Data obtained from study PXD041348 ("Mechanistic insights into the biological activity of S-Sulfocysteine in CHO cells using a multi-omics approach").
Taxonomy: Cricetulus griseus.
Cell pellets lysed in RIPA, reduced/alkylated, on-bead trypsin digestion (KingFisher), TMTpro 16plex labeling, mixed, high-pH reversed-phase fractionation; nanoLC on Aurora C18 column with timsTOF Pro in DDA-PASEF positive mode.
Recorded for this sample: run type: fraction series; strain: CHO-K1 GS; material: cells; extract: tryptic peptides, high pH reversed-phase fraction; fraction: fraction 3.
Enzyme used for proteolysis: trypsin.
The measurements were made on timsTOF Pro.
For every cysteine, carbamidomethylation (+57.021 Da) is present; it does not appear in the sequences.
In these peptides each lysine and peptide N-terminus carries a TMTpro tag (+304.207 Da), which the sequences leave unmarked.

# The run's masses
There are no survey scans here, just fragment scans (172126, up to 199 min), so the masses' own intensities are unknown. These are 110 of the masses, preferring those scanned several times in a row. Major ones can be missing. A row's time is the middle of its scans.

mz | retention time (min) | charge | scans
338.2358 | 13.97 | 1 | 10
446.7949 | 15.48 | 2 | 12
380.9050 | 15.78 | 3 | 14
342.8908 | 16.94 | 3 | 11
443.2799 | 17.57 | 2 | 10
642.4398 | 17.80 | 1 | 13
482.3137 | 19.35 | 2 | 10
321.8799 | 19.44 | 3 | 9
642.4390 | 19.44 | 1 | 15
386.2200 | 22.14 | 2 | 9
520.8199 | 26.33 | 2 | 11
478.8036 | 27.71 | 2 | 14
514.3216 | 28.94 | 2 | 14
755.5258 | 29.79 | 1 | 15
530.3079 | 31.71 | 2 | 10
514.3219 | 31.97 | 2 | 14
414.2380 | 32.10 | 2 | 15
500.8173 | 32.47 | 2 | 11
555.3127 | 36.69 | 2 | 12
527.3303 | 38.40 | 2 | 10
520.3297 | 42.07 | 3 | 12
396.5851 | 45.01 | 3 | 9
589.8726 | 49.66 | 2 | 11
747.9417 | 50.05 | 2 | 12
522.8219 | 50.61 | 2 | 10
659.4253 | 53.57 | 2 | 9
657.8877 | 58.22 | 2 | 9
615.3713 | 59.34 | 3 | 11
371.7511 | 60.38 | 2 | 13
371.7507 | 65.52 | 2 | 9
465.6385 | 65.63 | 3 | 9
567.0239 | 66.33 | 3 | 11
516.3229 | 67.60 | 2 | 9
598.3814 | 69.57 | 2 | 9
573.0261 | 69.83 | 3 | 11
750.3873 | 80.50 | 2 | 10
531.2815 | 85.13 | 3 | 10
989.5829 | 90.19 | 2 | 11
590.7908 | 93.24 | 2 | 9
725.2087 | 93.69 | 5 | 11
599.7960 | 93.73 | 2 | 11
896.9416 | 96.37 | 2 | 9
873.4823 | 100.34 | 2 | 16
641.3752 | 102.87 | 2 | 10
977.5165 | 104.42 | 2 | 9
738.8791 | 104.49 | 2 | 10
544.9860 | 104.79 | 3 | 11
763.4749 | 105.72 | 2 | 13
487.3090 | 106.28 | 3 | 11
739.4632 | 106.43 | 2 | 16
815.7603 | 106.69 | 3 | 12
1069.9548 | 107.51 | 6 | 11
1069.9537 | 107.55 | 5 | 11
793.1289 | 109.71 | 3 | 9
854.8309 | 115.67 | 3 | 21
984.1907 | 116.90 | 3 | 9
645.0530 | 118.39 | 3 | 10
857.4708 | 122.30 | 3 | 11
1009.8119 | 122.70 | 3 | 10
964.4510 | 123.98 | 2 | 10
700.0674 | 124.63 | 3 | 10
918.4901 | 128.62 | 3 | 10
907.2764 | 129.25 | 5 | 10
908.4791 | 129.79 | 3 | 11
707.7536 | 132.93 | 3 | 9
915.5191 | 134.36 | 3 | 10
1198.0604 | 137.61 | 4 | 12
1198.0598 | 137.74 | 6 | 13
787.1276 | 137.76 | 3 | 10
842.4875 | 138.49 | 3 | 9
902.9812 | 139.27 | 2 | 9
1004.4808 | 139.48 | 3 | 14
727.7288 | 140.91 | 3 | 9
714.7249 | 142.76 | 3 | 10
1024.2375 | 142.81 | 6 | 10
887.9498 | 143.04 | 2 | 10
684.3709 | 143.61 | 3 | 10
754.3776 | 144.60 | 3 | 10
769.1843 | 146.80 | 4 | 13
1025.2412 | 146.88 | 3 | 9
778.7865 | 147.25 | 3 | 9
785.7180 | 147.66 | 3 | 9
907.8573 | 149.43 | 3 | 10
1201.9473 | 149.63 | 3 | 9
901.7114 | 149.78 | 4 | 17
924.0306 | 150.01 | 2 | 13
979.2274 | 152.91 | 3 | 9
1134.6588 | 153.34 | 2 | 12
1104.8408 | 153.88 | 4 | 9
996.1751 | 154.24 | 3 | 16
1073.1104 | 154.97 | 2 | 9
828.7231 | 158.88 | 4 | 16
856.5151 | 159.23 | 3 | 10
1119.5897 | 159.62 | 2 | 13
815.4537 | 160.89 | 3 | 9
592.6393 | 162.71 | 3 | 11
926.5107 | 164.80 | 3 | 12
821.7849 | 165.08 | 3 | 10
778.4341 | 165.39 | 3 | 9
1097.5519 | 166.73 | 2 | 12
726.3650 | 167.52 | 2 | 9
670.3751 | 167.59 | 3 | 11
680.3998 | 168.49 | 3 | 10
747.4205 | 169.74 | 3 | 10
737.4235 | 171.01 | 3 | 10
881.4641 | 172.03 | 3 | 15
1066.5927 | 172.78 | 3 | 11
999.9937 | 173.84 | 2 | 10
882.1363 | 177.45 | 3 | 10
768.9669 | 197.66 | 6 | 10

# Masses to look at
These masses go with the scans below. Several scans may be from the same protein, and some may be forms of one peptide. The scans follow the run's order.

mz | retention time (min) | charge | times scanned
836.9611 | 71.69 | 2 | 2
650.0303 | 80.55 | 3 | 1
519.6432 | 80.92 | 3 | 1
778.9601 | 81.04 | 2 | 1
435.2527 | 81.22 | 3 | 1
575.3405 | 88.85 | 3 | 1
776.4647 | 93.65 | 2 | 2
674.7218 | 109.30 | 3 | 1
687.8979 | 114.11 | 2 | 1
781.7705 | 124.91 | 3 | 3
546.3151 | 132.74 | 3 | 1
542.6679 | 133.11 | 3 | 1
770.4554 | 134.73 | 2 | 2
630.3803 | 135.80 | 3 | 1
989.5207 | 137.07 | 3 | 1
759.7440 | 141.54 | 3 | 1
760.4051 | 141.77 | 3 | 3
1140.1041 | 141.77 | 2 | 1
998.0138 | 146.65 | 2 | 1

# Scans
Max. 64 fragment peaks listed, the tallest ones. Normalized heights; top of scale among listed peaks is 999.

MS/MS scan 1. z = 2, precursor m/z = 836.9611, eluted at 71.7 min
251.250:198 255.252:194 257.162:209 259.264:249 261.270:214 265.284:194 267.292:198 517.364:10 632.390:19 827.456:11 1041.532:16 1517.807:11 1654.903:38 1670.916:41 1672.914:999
Rank 1: LVDCGSSAQK
Confidence: 0.60
Source protein: Sepiapterin reductase (Spr, A0A8C2LYB3), if the peptide is right
What each peak is:
  517.364 b2
  632.390 b3
  1041.532 y7
  1672.914 precursor

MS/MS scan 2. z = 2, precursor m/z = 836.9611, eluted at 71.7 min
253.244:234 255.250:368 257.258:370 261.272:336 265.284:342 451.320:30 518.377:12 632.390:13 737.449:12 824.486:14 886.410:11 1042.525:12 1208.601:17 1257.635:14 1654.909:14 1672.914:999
Rank 1: LVDCGSSAQK
Confidence: 0.90
Source protein: Sepiapterin reductase (Spr, A0A8C2LYB3)
What each peak is:
  451.320 y1
  632.390 b3
  737.449 y4
  824.486 y5
  1672.914 precursor

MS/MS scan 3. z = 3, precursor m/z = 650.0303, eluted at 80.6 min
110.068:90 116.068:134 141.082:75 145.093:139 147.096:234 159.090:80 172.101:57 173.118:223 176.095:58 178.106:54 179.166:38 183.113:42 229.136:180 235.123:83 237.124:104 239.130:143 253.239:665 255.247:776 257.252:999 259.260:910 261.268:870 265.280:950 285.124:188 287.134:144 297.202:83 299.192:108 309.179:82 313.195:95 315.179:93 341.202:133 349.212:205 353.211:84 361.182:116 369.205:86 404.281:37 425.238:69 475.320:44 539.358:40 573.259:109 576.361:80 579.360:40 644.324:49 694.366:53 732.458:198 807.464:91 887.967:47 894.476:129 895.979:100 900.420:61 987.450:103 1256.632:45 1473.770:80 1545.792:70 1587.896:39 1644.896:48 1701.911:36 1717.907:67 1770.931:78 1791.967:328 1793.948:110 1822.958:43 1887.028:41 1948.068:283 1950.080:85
Rank 1: VATVGLVSSTRPDGER
Confidence: 0.90
Source protein: Plexin-B2 (Plxnb2, A0A8C2MRK5)
What each peak is:
  287.134 y5^2+
  361.182 y3
  404.281 b1
  475.320 b2
  573.259 y5
  576.361 b3
  732.458 b5
  900.420 y8-NH3
  987.450 y9-NH3
  1256.632 y12-NH3
  1473.770 y14
  1587.896 b13
  1644.896 b14
  1948.068 precursor

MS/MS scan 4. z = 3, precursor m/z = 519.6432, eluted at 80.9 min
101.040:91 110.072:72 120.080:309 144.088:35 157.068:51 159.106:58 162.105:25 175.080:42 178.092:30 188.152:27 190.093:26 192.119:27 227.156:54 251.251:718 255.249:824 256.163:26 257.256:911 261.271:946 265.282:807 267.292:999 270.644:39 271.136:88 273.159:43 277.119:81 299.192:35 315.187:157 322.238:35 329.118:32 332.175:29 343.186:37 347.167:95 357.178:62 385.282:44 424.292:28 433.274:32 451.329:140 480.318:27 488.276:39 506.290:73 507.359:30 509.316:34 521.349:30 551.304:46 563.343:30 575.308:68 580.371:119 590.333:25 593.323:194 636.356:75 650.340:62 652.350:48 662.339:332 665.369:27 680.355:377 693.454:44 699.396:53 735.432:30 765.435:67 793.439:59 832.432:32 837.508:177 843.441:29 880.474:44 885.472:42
Rank 1: NSSSLALEK
Confidence: 0.90
Source protein: N-acetylgalactosamine kinase (H671_6g15682, A0A061I297)
What each peak is:
  488.276 b2-H2O
  506.290 b2
  563.343 y2-NH3
  575.308 b3-H2O
  593.323 b3
  662.339 b4-H2O
  680.355 b4
  693.454 y3
  793.439 b5

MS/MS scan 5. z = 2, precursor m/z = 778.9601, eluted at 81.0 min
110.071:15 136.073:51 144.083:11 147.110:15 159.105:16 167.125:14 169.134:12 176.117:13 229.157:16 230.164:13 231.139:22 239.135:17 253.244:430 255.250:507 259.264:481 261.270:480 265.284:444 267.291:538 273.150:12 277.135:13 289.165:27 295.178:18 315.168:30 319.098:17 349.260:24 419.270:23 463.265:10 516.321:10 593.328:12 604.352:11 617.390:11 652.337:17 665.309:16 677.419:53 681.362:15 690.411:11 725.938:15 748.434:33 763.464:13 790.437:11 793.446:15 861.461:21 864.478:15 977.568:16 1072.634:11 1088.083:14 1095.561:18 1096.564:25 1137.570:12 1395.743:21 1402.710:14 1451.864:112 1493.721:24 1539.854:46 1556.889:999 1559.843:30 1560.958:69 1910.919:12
Rank 1: NSSSLALEK
Confidence: 0.25
Source protein: N-acetylgalactosamine kinase (H671_6g15682, A0A061I297), if the peptide is right
What each peak is:
  593.328 b3
  793.446 b5
  864.478 b6
  977.568 b7

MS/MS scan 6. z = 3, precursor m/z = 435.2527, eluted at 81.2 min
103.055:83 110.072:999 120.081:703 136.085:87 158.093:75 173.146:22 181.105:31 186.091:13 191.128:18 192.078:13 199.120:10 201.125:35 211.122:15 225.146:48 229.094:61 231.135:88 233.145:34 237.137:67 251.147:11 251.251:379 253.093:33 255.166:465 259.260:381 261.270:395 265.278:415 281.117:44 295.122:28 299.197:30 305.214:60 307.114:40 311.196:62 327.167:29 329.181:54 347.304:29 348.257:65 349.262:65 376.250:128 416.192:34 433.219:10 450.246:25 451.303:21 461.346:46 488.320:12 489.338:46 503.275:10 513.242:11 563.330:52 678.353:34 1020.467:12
Rank 1: AIHDIFQR
Confidence: 0.98
Source protein: Centromere-associated protein E (H671_1g1131, A0A061IRF6)
What each peak is:
  110.072 immonium H
  120.081 immonium F
  158.093 y1-NH3
  253.093 internal-HD
  305.214 tag ion
  348.257 a1
  376.250 b1
  433.219 y3-NH3
  450.246 y3
  461.346 a2
  489.338 b2
  513.242 internal-HDIF
  563.330 y4
  678.353 y5

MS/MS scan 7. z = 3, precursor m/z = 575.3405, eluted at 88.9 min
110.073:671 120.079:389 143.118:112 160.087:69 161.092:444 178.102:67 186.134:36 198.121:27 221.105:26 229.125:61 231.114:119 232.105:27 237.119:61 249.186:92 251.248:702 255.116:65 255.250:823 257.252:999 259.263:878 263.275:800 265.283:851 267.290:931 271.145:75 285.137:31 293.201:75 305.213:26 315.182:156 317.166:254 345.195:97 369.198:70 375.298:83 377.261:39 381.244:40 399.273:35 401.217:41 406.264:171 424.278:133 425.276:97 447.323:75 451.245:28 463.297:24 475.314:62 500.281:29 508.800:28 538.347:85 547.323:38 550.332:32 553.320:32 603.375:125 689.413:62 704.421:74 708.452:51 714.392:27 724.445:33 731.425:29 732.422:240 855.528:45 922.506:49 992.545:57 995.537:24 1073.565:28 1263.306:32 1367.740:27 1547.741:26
Rank 1: GIQEHFGLSK
Confidence: 0.99
Source protein: N-acetylgalactosamine kinase (H671_6g15682, A0A061I297)
What each peak is:
  110.073 immonium H
  120.079 immonium F
  305.213 tag ion
  447.323 a2
  475.314 b2
  538.347 y2
  603.375 b3
  704.421 a4
  708.452 y4
  732.422 b4
  855.528 y5
  1073.565 b7

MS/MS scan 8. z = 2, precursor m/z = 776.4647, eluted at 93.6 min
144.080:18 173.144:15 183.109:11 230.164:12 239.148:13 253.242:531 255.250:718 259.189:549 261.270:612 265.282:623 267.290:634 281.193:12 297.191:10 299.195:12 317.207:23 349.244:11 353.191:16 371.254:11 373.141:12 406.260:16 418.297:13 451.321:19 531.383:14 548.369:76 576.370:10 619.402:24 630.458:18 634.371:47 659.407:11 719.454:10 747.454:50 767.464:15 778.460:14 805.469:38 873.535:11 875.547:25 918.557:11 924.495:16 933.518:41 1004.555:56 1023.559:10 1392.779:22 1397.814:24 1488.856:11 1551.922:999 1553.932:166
Rank 1: IETVEGAPK
Confidence: 0.90
Source protein: Uncharacterized protein C1orf111-like (I79_013113, G3HQK9)
What each peak is:
  418.297 b1
  451.321 y1
  548.369 y2
  619.402 y3
  659.407 y4-NH3
  747.454 b4
  767.464 precursor-H2O^2+
  805.469 y5
  933.518 b6
  1004.555 b7
  1551.922 precursor

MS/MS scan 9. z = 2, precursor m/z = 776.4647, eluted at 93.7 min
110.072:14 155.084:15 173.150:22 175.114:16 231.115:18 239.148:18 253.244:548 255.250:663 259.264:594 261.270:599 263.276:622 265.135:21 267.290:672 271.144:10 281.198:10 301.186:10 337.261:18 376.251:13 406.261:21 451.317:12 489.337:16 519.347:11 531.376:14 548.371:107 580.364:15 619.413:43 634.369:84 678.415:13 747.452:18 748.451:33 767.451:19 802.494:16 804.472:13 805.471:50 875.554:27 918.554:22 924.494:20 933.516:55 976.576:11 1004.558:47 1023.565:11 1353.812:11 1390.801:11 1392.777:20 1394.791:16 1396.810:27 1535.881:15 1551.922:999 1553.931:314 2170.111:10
The same precursor as scan 8 and at about the same time. The peaks in common include that scan's b4, b6, b7, y1, y2, y3 and y5.
Rank 1: IETVEGAPK
Confidence: 0.70
Close rivals: IETVGEAPK [0.20]
The order of two neighbouring residues is in doubt.
Source protein: Uncharacterized protein C1orf111-like (I79_013113, G3HQK9), if the peptide is right
What each peak is for the leading candidate:
  451.317 y1
  519.347 a2
  548.371 y2
  619.413 y3
  747.452 b4
  767.451 precursor-H2O^2+
  805.471 y5
  933.516 b6
  1004.558 b7
  1551.922 precursor

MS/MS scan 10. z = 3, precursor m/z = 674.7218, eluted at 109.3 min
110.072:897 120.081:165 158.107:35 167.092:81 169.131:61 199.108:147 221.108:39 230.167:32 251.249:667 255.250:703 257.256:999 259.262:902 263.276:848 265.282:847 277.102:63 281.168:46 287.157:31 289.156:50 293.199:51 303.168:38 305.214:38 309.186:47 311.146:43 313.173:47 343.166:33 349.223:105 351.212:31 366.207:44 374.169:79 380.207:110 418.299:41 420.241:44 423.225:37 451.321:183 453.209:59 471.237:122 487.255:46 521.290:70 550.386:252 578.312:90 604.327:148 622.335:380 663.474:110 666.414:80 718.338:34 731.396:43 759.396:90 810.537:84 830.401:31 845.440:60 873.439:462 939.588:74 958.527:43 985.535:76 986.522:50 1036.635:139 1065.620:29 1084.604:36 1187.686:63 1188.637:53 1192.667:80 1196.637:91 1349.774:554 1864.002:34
Rank 1: DTTHNLPEFIVK
Confidence: 0.99
Source protein: Plexin-B2 (Plxnb2, A0A8C2MRK5)
What each peak is:
  110.072 immonium H
  120.081 immonium F
  305.214 tag ion
  374.169 internal-PEF
  380.207 b4^2+
  420.241 b1
  451.321 y1
  487.255 internal-LPEF
  521.290 b2
  550.386 y2
  604.327 b3-H2O
  622.335 b3
  663.474 y3
  731.396 a4
  759.396 b4
  810.537 y4
  845.440 a5
  873.439 b5
  939.588 y5
  958.527 a6
  986.522 b6
  1036.635 y6

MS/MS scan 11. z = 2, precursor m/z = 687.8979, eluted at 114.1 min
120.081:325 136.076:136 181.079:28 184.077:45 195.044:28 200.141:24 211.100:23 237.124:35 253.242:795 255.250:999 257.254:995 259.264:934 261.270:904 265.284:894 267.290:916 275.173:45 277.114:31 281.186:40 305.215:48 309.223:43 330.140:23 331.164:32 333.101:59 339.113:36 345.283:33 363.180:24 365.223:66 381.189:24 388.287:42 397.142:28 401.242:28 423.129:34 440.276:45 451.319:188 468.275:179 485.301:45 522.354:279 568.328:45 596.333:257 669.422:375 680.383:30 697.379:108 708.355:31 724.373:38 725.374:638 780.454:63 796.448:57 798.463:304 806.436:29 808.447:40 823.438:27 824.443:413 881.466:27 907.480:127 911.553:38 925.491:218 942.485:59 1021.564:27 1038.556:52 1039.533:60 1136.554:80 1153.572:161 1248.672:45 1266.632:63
Rank 1: unknown
Several fragments fit a peptide of similar m/z: YQEVTNNLEFAK (3+, m/z 688.71): y1 451.319, y2 522.354, b2 596.333, y3 669.422, b3 725.374, y4 798.463, b4 824.443, y5 911.553, b5 925.491, b6 1039.533

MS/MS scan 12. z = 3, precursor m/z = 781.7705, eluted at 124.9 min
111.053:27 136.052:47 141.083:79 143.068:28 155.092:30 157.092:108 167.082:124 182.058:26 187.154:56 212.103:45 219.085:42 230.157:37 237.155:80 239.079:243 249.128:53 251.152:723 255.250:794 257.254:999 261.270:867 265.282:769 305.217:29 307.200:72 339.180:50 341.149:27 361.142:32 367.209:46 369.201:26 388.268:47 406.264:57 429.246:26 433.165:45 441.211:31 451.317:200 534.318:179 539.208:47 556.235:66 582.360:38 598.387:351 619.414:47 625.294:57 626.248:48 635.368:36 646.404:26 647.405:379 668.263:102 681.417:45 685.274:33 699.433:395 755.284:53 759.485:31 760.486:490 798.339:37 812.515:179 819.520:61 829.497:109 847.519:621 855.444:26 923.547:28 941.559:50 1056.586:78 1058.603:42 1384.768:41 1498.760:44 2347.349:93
Rank 1: TQILSPNTQDELTFK
Confidence: 0.99
Source protein: N-acetylgalactosamine kinase (H671_6g15682, A0A061I297)
What each peak is:
  406.264 b1
  441.211 internal-PNTQ
  451.317 y1
  534.318 b2
  556.235 internal-PNTQD
  598.387 y2
  619.414 a3
  647.405 b3
  681.417 y3-H2O
  685.274 internal-PNTQDE
  699.433 y3
  760.486 b4
  812.515 y4
  819.520 a5
  847.519 b5
  923.547 y5-H2O
  941.559 y5
  1056.586 y6
  1058.603 b7

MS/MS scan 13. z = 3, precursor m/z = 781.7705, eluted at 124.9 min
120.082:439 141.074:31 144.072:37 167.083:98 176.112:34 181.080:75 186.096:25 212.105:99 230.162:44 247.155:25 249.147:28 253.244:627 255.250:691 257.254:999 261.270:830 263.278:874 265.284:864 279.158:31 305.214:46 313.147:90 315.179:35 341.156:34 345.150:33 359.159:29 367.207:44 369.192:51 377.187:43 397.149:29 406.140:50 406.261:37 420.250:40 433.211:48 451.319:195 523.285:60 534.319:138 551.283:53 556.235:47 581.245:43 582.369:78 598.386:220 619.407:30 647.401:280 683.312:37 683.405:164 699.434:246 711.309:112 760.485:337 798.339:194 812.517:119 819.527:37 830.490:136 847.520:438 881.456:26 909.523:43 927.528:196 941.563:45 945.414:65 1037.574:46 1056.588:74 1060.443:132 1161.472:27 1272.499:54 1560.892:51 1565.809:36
The same precursor as scan 12 and at about the same time. Shared peaks include that scan's b4, b5, y1, y2, y3, y4, y5 and y6.
Rank 1: TQILSPNTQDELTFK
Confidence: 0.99
Source protein: N-acetylgalactosamine kinase (H671_6g15682, A0A061I297)
What each peak is:
  120.082 immonium F
  305.214 tag ion
  313.147 internal-PNT
  406.261 b1
  451.319 y1
  534.319 b2
  556.235 internal-PNTQD
  598.386 y2
  619.407 a3
  647.401 b3
  699.434 y3
  760.485 b4
  812.517 y4
  819.527 a5
  830.490 b5-NH3
  847.520 b5
  941.563 y5
  1056.588 y6
  1565.809 y11-H2O
Probably mixed in: DMCSFDTEQPFTMK (3+, m/z 782.37): b2 551.283, y3 683.405, b3 711.309, b4 798.339, y5 927.528, b5 945.414, b6 1060.443

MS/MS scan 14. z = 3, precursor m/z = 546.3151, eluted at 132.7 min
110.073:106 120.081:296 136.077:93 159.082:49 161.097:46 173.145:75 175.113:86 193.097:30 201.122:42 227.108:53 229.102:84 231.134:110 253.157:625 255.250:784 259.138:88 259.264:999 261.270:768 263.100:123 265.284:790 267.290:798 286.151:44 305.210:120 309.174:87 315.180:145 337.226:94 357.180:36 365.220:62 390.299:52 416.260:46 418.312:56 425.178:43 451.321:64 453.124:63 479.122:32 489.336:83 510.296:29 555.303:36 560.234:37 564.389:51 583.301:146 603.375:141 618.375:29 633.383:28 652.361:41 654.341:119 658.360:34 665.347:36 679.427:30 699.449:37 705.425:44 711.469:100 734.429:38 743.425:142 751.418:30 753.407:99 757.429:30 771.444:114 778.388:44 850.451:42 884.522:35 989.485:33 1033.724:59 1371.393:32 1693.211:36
Rank 1: DYAVILNQLGAR
Confidence: 0.90
Source protein: Cullin-7 isoform X1 (Cul7, A0A9J7J2Q4)
What each peak is:
  136.077 immonium Y
  286.151 y3-NH3
  416.260 y4
  555.303 a2
  583.301 b2
  654.341 b3
  658.360 y6
  753.407 b4
  771.444 y7
  884.522 y8

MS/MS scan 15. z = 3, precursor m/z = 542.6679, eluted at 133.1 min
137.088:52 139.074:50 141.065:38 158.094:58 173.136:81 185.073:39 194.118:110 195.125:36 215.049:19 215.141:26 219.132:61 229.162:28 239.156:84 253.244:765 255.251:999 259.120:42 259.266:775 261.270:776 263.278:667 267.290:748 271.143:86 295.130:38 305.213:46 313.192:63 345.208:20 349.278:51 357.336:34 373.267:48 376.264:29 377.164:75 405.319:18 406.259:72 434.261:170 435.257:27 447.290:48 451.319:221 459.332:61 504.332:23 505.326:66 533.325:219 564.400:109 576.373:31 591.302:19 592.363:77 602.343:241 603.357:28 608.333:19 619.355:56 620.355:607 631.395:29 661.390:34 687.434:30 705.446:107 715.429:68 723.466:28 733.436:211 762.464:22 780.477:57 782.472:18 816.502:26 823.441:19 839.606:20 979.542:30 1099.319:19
Rank 1: EVSLLSELK
Confidence: 0.95
Source protein: Centromere-associated protein E (H671_1g1131, A0A061IRF6)
What each peak is:
  305.213 tag ion
  406.259 a1
  434.261 b1
  447.290 y5^2+
  451.319 y1
  505.326 a2
  533.325 b2
  564.400 y2
  592.363 a3
  602.343 b3-H2O
  620.355 b3
  705.446 a4
  715.429 b4-H2O
  733.436 b4
  762.464 y4-H2O
  780.477 y4

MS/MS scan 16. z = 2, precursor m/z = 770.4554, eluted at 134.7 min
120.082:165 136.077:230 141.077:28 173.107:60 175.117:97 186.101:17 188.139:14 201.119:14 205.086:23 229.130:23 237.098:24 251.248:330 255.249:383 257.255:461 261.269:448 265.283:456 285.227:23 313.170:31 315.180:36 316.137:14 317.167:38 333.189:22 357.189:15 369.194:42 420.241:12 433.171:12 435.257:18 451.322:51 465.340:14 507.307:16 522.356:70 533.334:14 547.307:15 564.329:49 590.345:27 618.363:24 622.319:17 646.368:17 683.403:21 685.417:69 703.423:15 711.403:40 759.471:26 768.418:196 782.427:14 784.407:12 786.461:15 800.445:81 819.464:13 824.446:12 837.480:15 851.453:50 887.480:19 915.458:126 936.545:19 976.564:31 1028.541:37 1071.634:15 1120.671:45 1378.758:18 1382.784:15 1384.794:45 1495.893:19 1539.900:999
Rank 1: DGLITTALLYR
Confidence: 0.90
Source protein: Plexin-B2 (Plxnb2, A0A8C2MRK5)
What each peak is:
  136.077 immonium Y
  175.117 y1
  420.241 b1
  590.345 b3
  618.363 y5-NH3
  685.417 b4-H2O
  703.423 b4
  786.461 b5-H2O
  819.464 y7-H2O
  837.480 y7
  976.564 b7
  1071.634 b8-H2O
  1120.671 y10
  1539.900 precursor
Probably mixed in: TTGFGM(+15.99)IYDSLDYAK (3+, m/z 769.40): y1 451.322, b2 507.307, y2 522.356, b3 564.329, b5 768.418, y4 800.445, b6 915.458, b7 1028.541

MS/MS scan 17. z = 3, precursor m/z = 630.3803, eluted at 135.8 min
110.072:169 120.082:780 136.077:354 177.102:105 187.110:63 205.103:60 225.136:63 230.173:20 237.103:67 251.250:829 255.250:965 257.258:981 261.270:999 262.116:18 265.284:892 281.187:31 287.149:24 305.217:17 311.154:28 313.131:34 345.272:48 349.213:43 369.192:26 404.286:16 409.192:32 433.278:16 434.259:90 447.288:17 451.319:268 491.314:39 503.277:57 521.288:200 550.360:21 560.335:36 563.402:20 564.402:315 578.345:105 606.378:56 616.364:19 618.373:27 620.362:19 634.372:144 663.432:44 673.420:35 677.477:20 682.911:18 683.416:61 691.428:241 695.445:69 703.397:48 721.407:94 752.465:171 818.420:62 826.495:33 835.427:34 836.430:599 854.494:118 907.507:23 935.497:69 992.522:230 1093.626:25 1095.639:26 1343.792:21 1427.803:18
Rank 1: VSSLYVGSDLLK
Confidence: 0.99
Source protein: Plexin-B2 (Plxnb2, A0A8C2MRK5)
What each peak is:
  136.077 immonium Y
  404.286 b1
  451.319 y1
  491.314 b2
  560.335 b3-H2O
  564.402 y2
  578.345 b3
  663.432 a4
  673.420 b4-H2O
  691.428 b4
  826.495 a5
  854.494 b5
Probably mixed in: ESISDVGFGMLK (3+, m/z 631.02): b2 521.288, b3 634.372, y3 695.445, b4 721.407, y4 752.465, b5 836.430, b6 935.497, b7 992.522

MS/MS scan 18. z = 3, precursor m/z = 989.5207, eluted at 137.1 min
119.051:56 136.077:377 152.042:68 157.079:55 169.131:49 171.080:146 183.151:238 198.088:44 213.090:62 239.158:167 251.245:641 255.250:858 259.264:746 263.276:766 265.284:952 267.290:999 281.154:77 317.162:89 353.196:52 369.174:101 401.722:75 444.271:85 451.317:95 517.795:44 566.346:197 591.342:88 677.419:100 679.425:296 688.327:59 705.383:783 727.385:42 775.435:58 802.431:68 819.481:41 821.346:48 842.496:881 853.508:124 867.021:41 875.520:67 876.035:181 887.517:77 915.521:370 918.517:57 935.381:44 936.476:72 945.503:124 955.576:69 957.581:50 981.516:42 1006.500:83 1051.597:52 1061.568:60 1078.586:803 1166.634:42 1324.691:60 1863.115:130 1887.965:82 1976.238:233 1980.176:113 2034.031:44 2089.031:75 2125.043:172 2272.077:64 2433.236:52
Rank 1: ANTNPLYPDFSTSANNIYIDK
Confidence: 0.99
Source protein: N-acetylgalactosamine kinase (H671_6g15682, A0A061I297)
What each peak is:
  136.077 immonium Y
  451.317 y1
  566.346 y2
  591.342 b3
  679.425 y3
  705.383 b4
  802.431 b5
  842.496 y4
  915.521 b6
  936.476 y14-NH3^2+
  955.576 y5
  1051.597 y6-H2O
  1061.568 b7-NH3
  1078.586 b7
  1166.634 y7-NH3
  1324.691 y9-NH3
  2034.031 y15-H2O
  2125.043 b17

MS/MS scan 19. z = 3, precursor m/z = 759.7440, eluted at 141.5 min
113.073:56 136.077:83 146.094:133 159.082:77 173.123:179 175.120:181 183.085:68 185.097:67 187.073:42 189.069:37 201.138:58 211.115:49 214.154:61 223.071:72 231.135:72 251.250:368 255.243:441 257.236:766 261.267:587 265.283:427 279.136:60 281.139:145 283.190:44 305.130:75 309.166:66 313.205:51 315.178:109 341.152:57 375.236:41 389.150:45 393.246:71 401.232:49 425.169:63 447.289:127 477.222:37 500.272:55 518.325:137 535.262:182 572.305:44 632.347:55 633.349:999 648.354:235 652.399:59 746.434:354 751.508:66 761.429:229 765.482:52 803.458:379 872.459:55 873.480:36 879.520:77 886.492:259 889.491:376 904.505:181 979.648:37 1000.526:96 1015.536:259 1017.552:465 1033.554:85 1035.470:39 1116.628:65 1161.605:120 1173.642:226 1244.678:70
Rank 1: AAADLGTEAGVQQLLCTVR
Confidence: 0.99
Source protein: Sepiapterin reductase (Spr, A0A8C2LYB3)
What each peak is:
  175.120 y1
  187.073 internal-AD
  375.236 y3
  447.289 b2
  500.272 y8-H2O^2+
  518.325 b3
  535.262 y4
  633.349 b4
  648.354 y5
  746.434 b5
  761.429 y6
  803.458 b6
  872.459 y7-NH3
  886.492 b7-H2O
  889.491 y7
  904.505 b7
  1000.526 y8-NH3
  1015.536 b8-H2O
  1017.552 y8
  1033.554 b8
  1116.628 y9
  1161.605 b10
  1173.642 y10
  1244.678 y11

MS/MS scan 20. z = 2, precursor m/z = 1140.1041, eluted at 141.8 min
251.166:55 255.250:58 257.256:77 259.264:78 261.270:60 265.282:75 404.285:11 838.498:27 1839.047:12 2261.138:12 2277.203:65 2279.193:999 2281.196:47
Rank 1: VLSYAPGPLDTDMQQLAR
Confidence: 0.60
Source protein: Sepiapterin reductase (Spr, A0A8C2LYB3), if the peptide is right
What each peak is:
  404.285 b1
  838.498 b5
  2279.193 precursor

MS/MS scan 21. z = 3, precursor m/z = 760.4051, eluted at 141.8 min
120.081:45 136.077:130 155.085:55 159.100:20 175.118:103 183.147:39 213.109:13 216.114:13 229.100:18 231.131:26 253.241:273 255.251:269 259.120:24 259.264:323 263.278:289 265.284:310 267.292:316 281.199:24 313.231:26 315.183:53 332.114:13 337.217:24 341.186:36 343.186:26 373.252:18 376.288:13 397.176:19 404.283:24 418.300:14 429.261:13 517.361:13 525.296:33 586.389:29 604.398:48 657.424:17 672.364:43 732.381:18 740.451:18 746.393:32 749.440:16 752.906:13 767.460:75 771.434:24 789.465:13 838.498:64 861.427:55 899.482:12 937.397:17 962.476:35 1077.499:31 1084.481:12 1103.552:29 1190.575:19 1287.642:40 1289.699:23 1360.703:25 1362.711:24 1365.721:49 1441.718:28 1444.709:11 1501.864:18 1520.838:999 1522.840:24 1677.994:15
Rank 1: VLSYAPGPLDTDMQQLAR
Confidence: 0.99
Source protein: Sepiapterin reductase (Spr, A0A8C2LYB3)
What each peak is:
  136.077 immonium Y
  175.118 y1
  376.288 a1
  404.283 b1
  517.361 b2
  586.389 b3-H2O
  604.398 b3
  746.393 y6
  749.440 b4-H2O
  767.460 b4
  838.498 b5
  861.427 y7
  962.476 y8
  1077.499 y9
  1190.575 y10
  1287.642 y11
  1441.718 y13

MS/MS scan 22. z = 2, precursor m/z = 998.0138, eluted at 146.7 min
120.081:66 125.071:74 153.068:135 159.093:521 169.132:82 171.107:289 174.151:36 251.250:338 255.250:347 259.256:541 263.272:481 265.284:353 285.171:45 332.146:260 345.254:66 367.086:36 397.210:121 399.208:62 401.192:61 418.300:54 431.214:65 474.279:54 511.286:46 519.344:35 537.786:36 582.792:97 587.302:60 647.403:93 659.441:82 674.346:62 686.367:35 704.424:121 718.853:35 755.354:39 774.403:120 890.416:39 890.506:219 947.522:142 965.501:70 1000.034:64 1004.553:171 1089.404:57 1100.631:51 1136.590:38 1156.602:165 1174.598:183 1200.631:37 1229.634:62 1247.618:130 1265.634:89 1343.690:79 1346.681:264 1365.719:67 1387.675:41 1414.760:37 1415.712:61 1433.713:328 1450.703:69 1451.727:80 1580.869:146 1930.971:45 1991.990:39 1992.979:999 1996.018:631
Rank 1: LTGAGWGGCTVSIVPTD
Confidence: 0.99
Source protein: N-acetylgalactosamine kinase (H671_6g15682, A0A061I297)
What each peak is:
  159.093 immonium W
  332.146 y3
  418.300 b1
  431.214 y4
  519.344 b2
  647.403 b4
  704.424 b5
  890.506 b6
  947.522 b7
  1004.553 b8
  1247.618 b10-H2O
  1265.634 b10
  1346.681 b11-H2O
  1433.713 b12-H2O
  1451.727 b12

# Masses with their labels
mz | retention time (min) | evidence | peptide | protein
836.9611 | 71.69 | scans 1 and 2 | LVDCGSSAQK | Spr
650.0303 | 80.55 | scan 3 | VATVGLVSSTRPDGER | Plxnb2
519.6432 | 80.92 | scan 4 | NSSSLALEK | N-acetylgalactosamine kinase (A0A061I297)
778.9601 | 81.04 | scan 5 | NSSSLALEK (only a guess) | N-acetylgalactosamine kinase (A0A061I297), if the peptide is right
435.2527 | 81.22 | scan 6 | AIHDIFQR | Centromere-associated protein E (A0A061IRF6)
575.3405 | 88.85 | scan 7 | GIQEHFGLSK | N-acetylgalactosamine kinase (A0A061I297)
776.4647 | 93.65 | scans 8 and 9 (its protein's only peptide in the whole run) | IETVEGAPK | Uncharacterized protein C1orf111-like (G3HQK9) (rests on one peptide)
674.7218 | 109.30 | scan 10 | DTTHNLPEFIVK | Plxnb2
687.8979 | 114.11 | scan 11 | unassigned | -
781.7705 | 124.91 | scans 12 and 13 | TQILSPNTQDELTFK | N-acetylgalactosamine kinase (A0A061I297)
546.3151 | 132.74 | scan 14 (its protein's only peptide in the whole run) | DYAVILNQLGAR | Cul7 (rests on one peptide)
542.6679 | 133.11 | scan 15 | EVSLLSELK | Centromere-associated protein E (A0A061IRF6)
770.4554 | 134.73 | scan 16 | DGLITTALLYR | Plxnb2
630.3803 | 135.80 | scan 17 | VSSLYVGSDLLK | Plxnb2
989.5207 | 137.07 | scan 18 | ANTNPLYPDFSTSANNIYIDK | N-acetylgalactosamine kinase (A0A061I297)
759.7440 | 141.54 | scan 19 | AAADLGTEAGVQQLLCTVR | Spr
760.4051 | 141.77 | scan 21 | VLSYAPGPLDTDMQQLAR | Spr
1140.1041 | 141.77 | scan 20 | VLSYAPGPLDTDMQQLAR (uncertain) | Spr, if the peptide is right
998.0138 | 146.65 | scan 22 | LTGAGWGGCTVSIVPTD | N-acetylgalactosamine kinase (A0A061I297)

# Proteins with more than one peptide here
- Scans 2, 19 and 21: 3 peptides of Sepiapterin reductase (Spr, A0A8C2LYB3). These scans cover residues 67-85, 194-211 and 232-241 of its 265 residues. Scans 1 and 20 may belong here too.
- Scans 3, 10, 16 and 17: 4 peptides of Plexin-B2 (Plxnb2, A0A8C2MRK5). These scans cover residues 151-166, 379-389, 699-710 and 1168-1179 of its 1841 residues.
- Scans 4, 7, 12, 13, 18 and 22: 5 peptides of N-acetylgalactosamine kinase (H671_6g15682, A0A061I297). These scans cover residues 112-132, 147-156, 343-357, 429-445 and 462-470 of its 488 residues. Scan 5 may belong here too.
- Scans 6 and 15: 2 peptides of Centromere-associated protein E (H671_1g1131, A0A061IRF6). These scans cover residues 109-116 and 747-755 of its 2601 residues.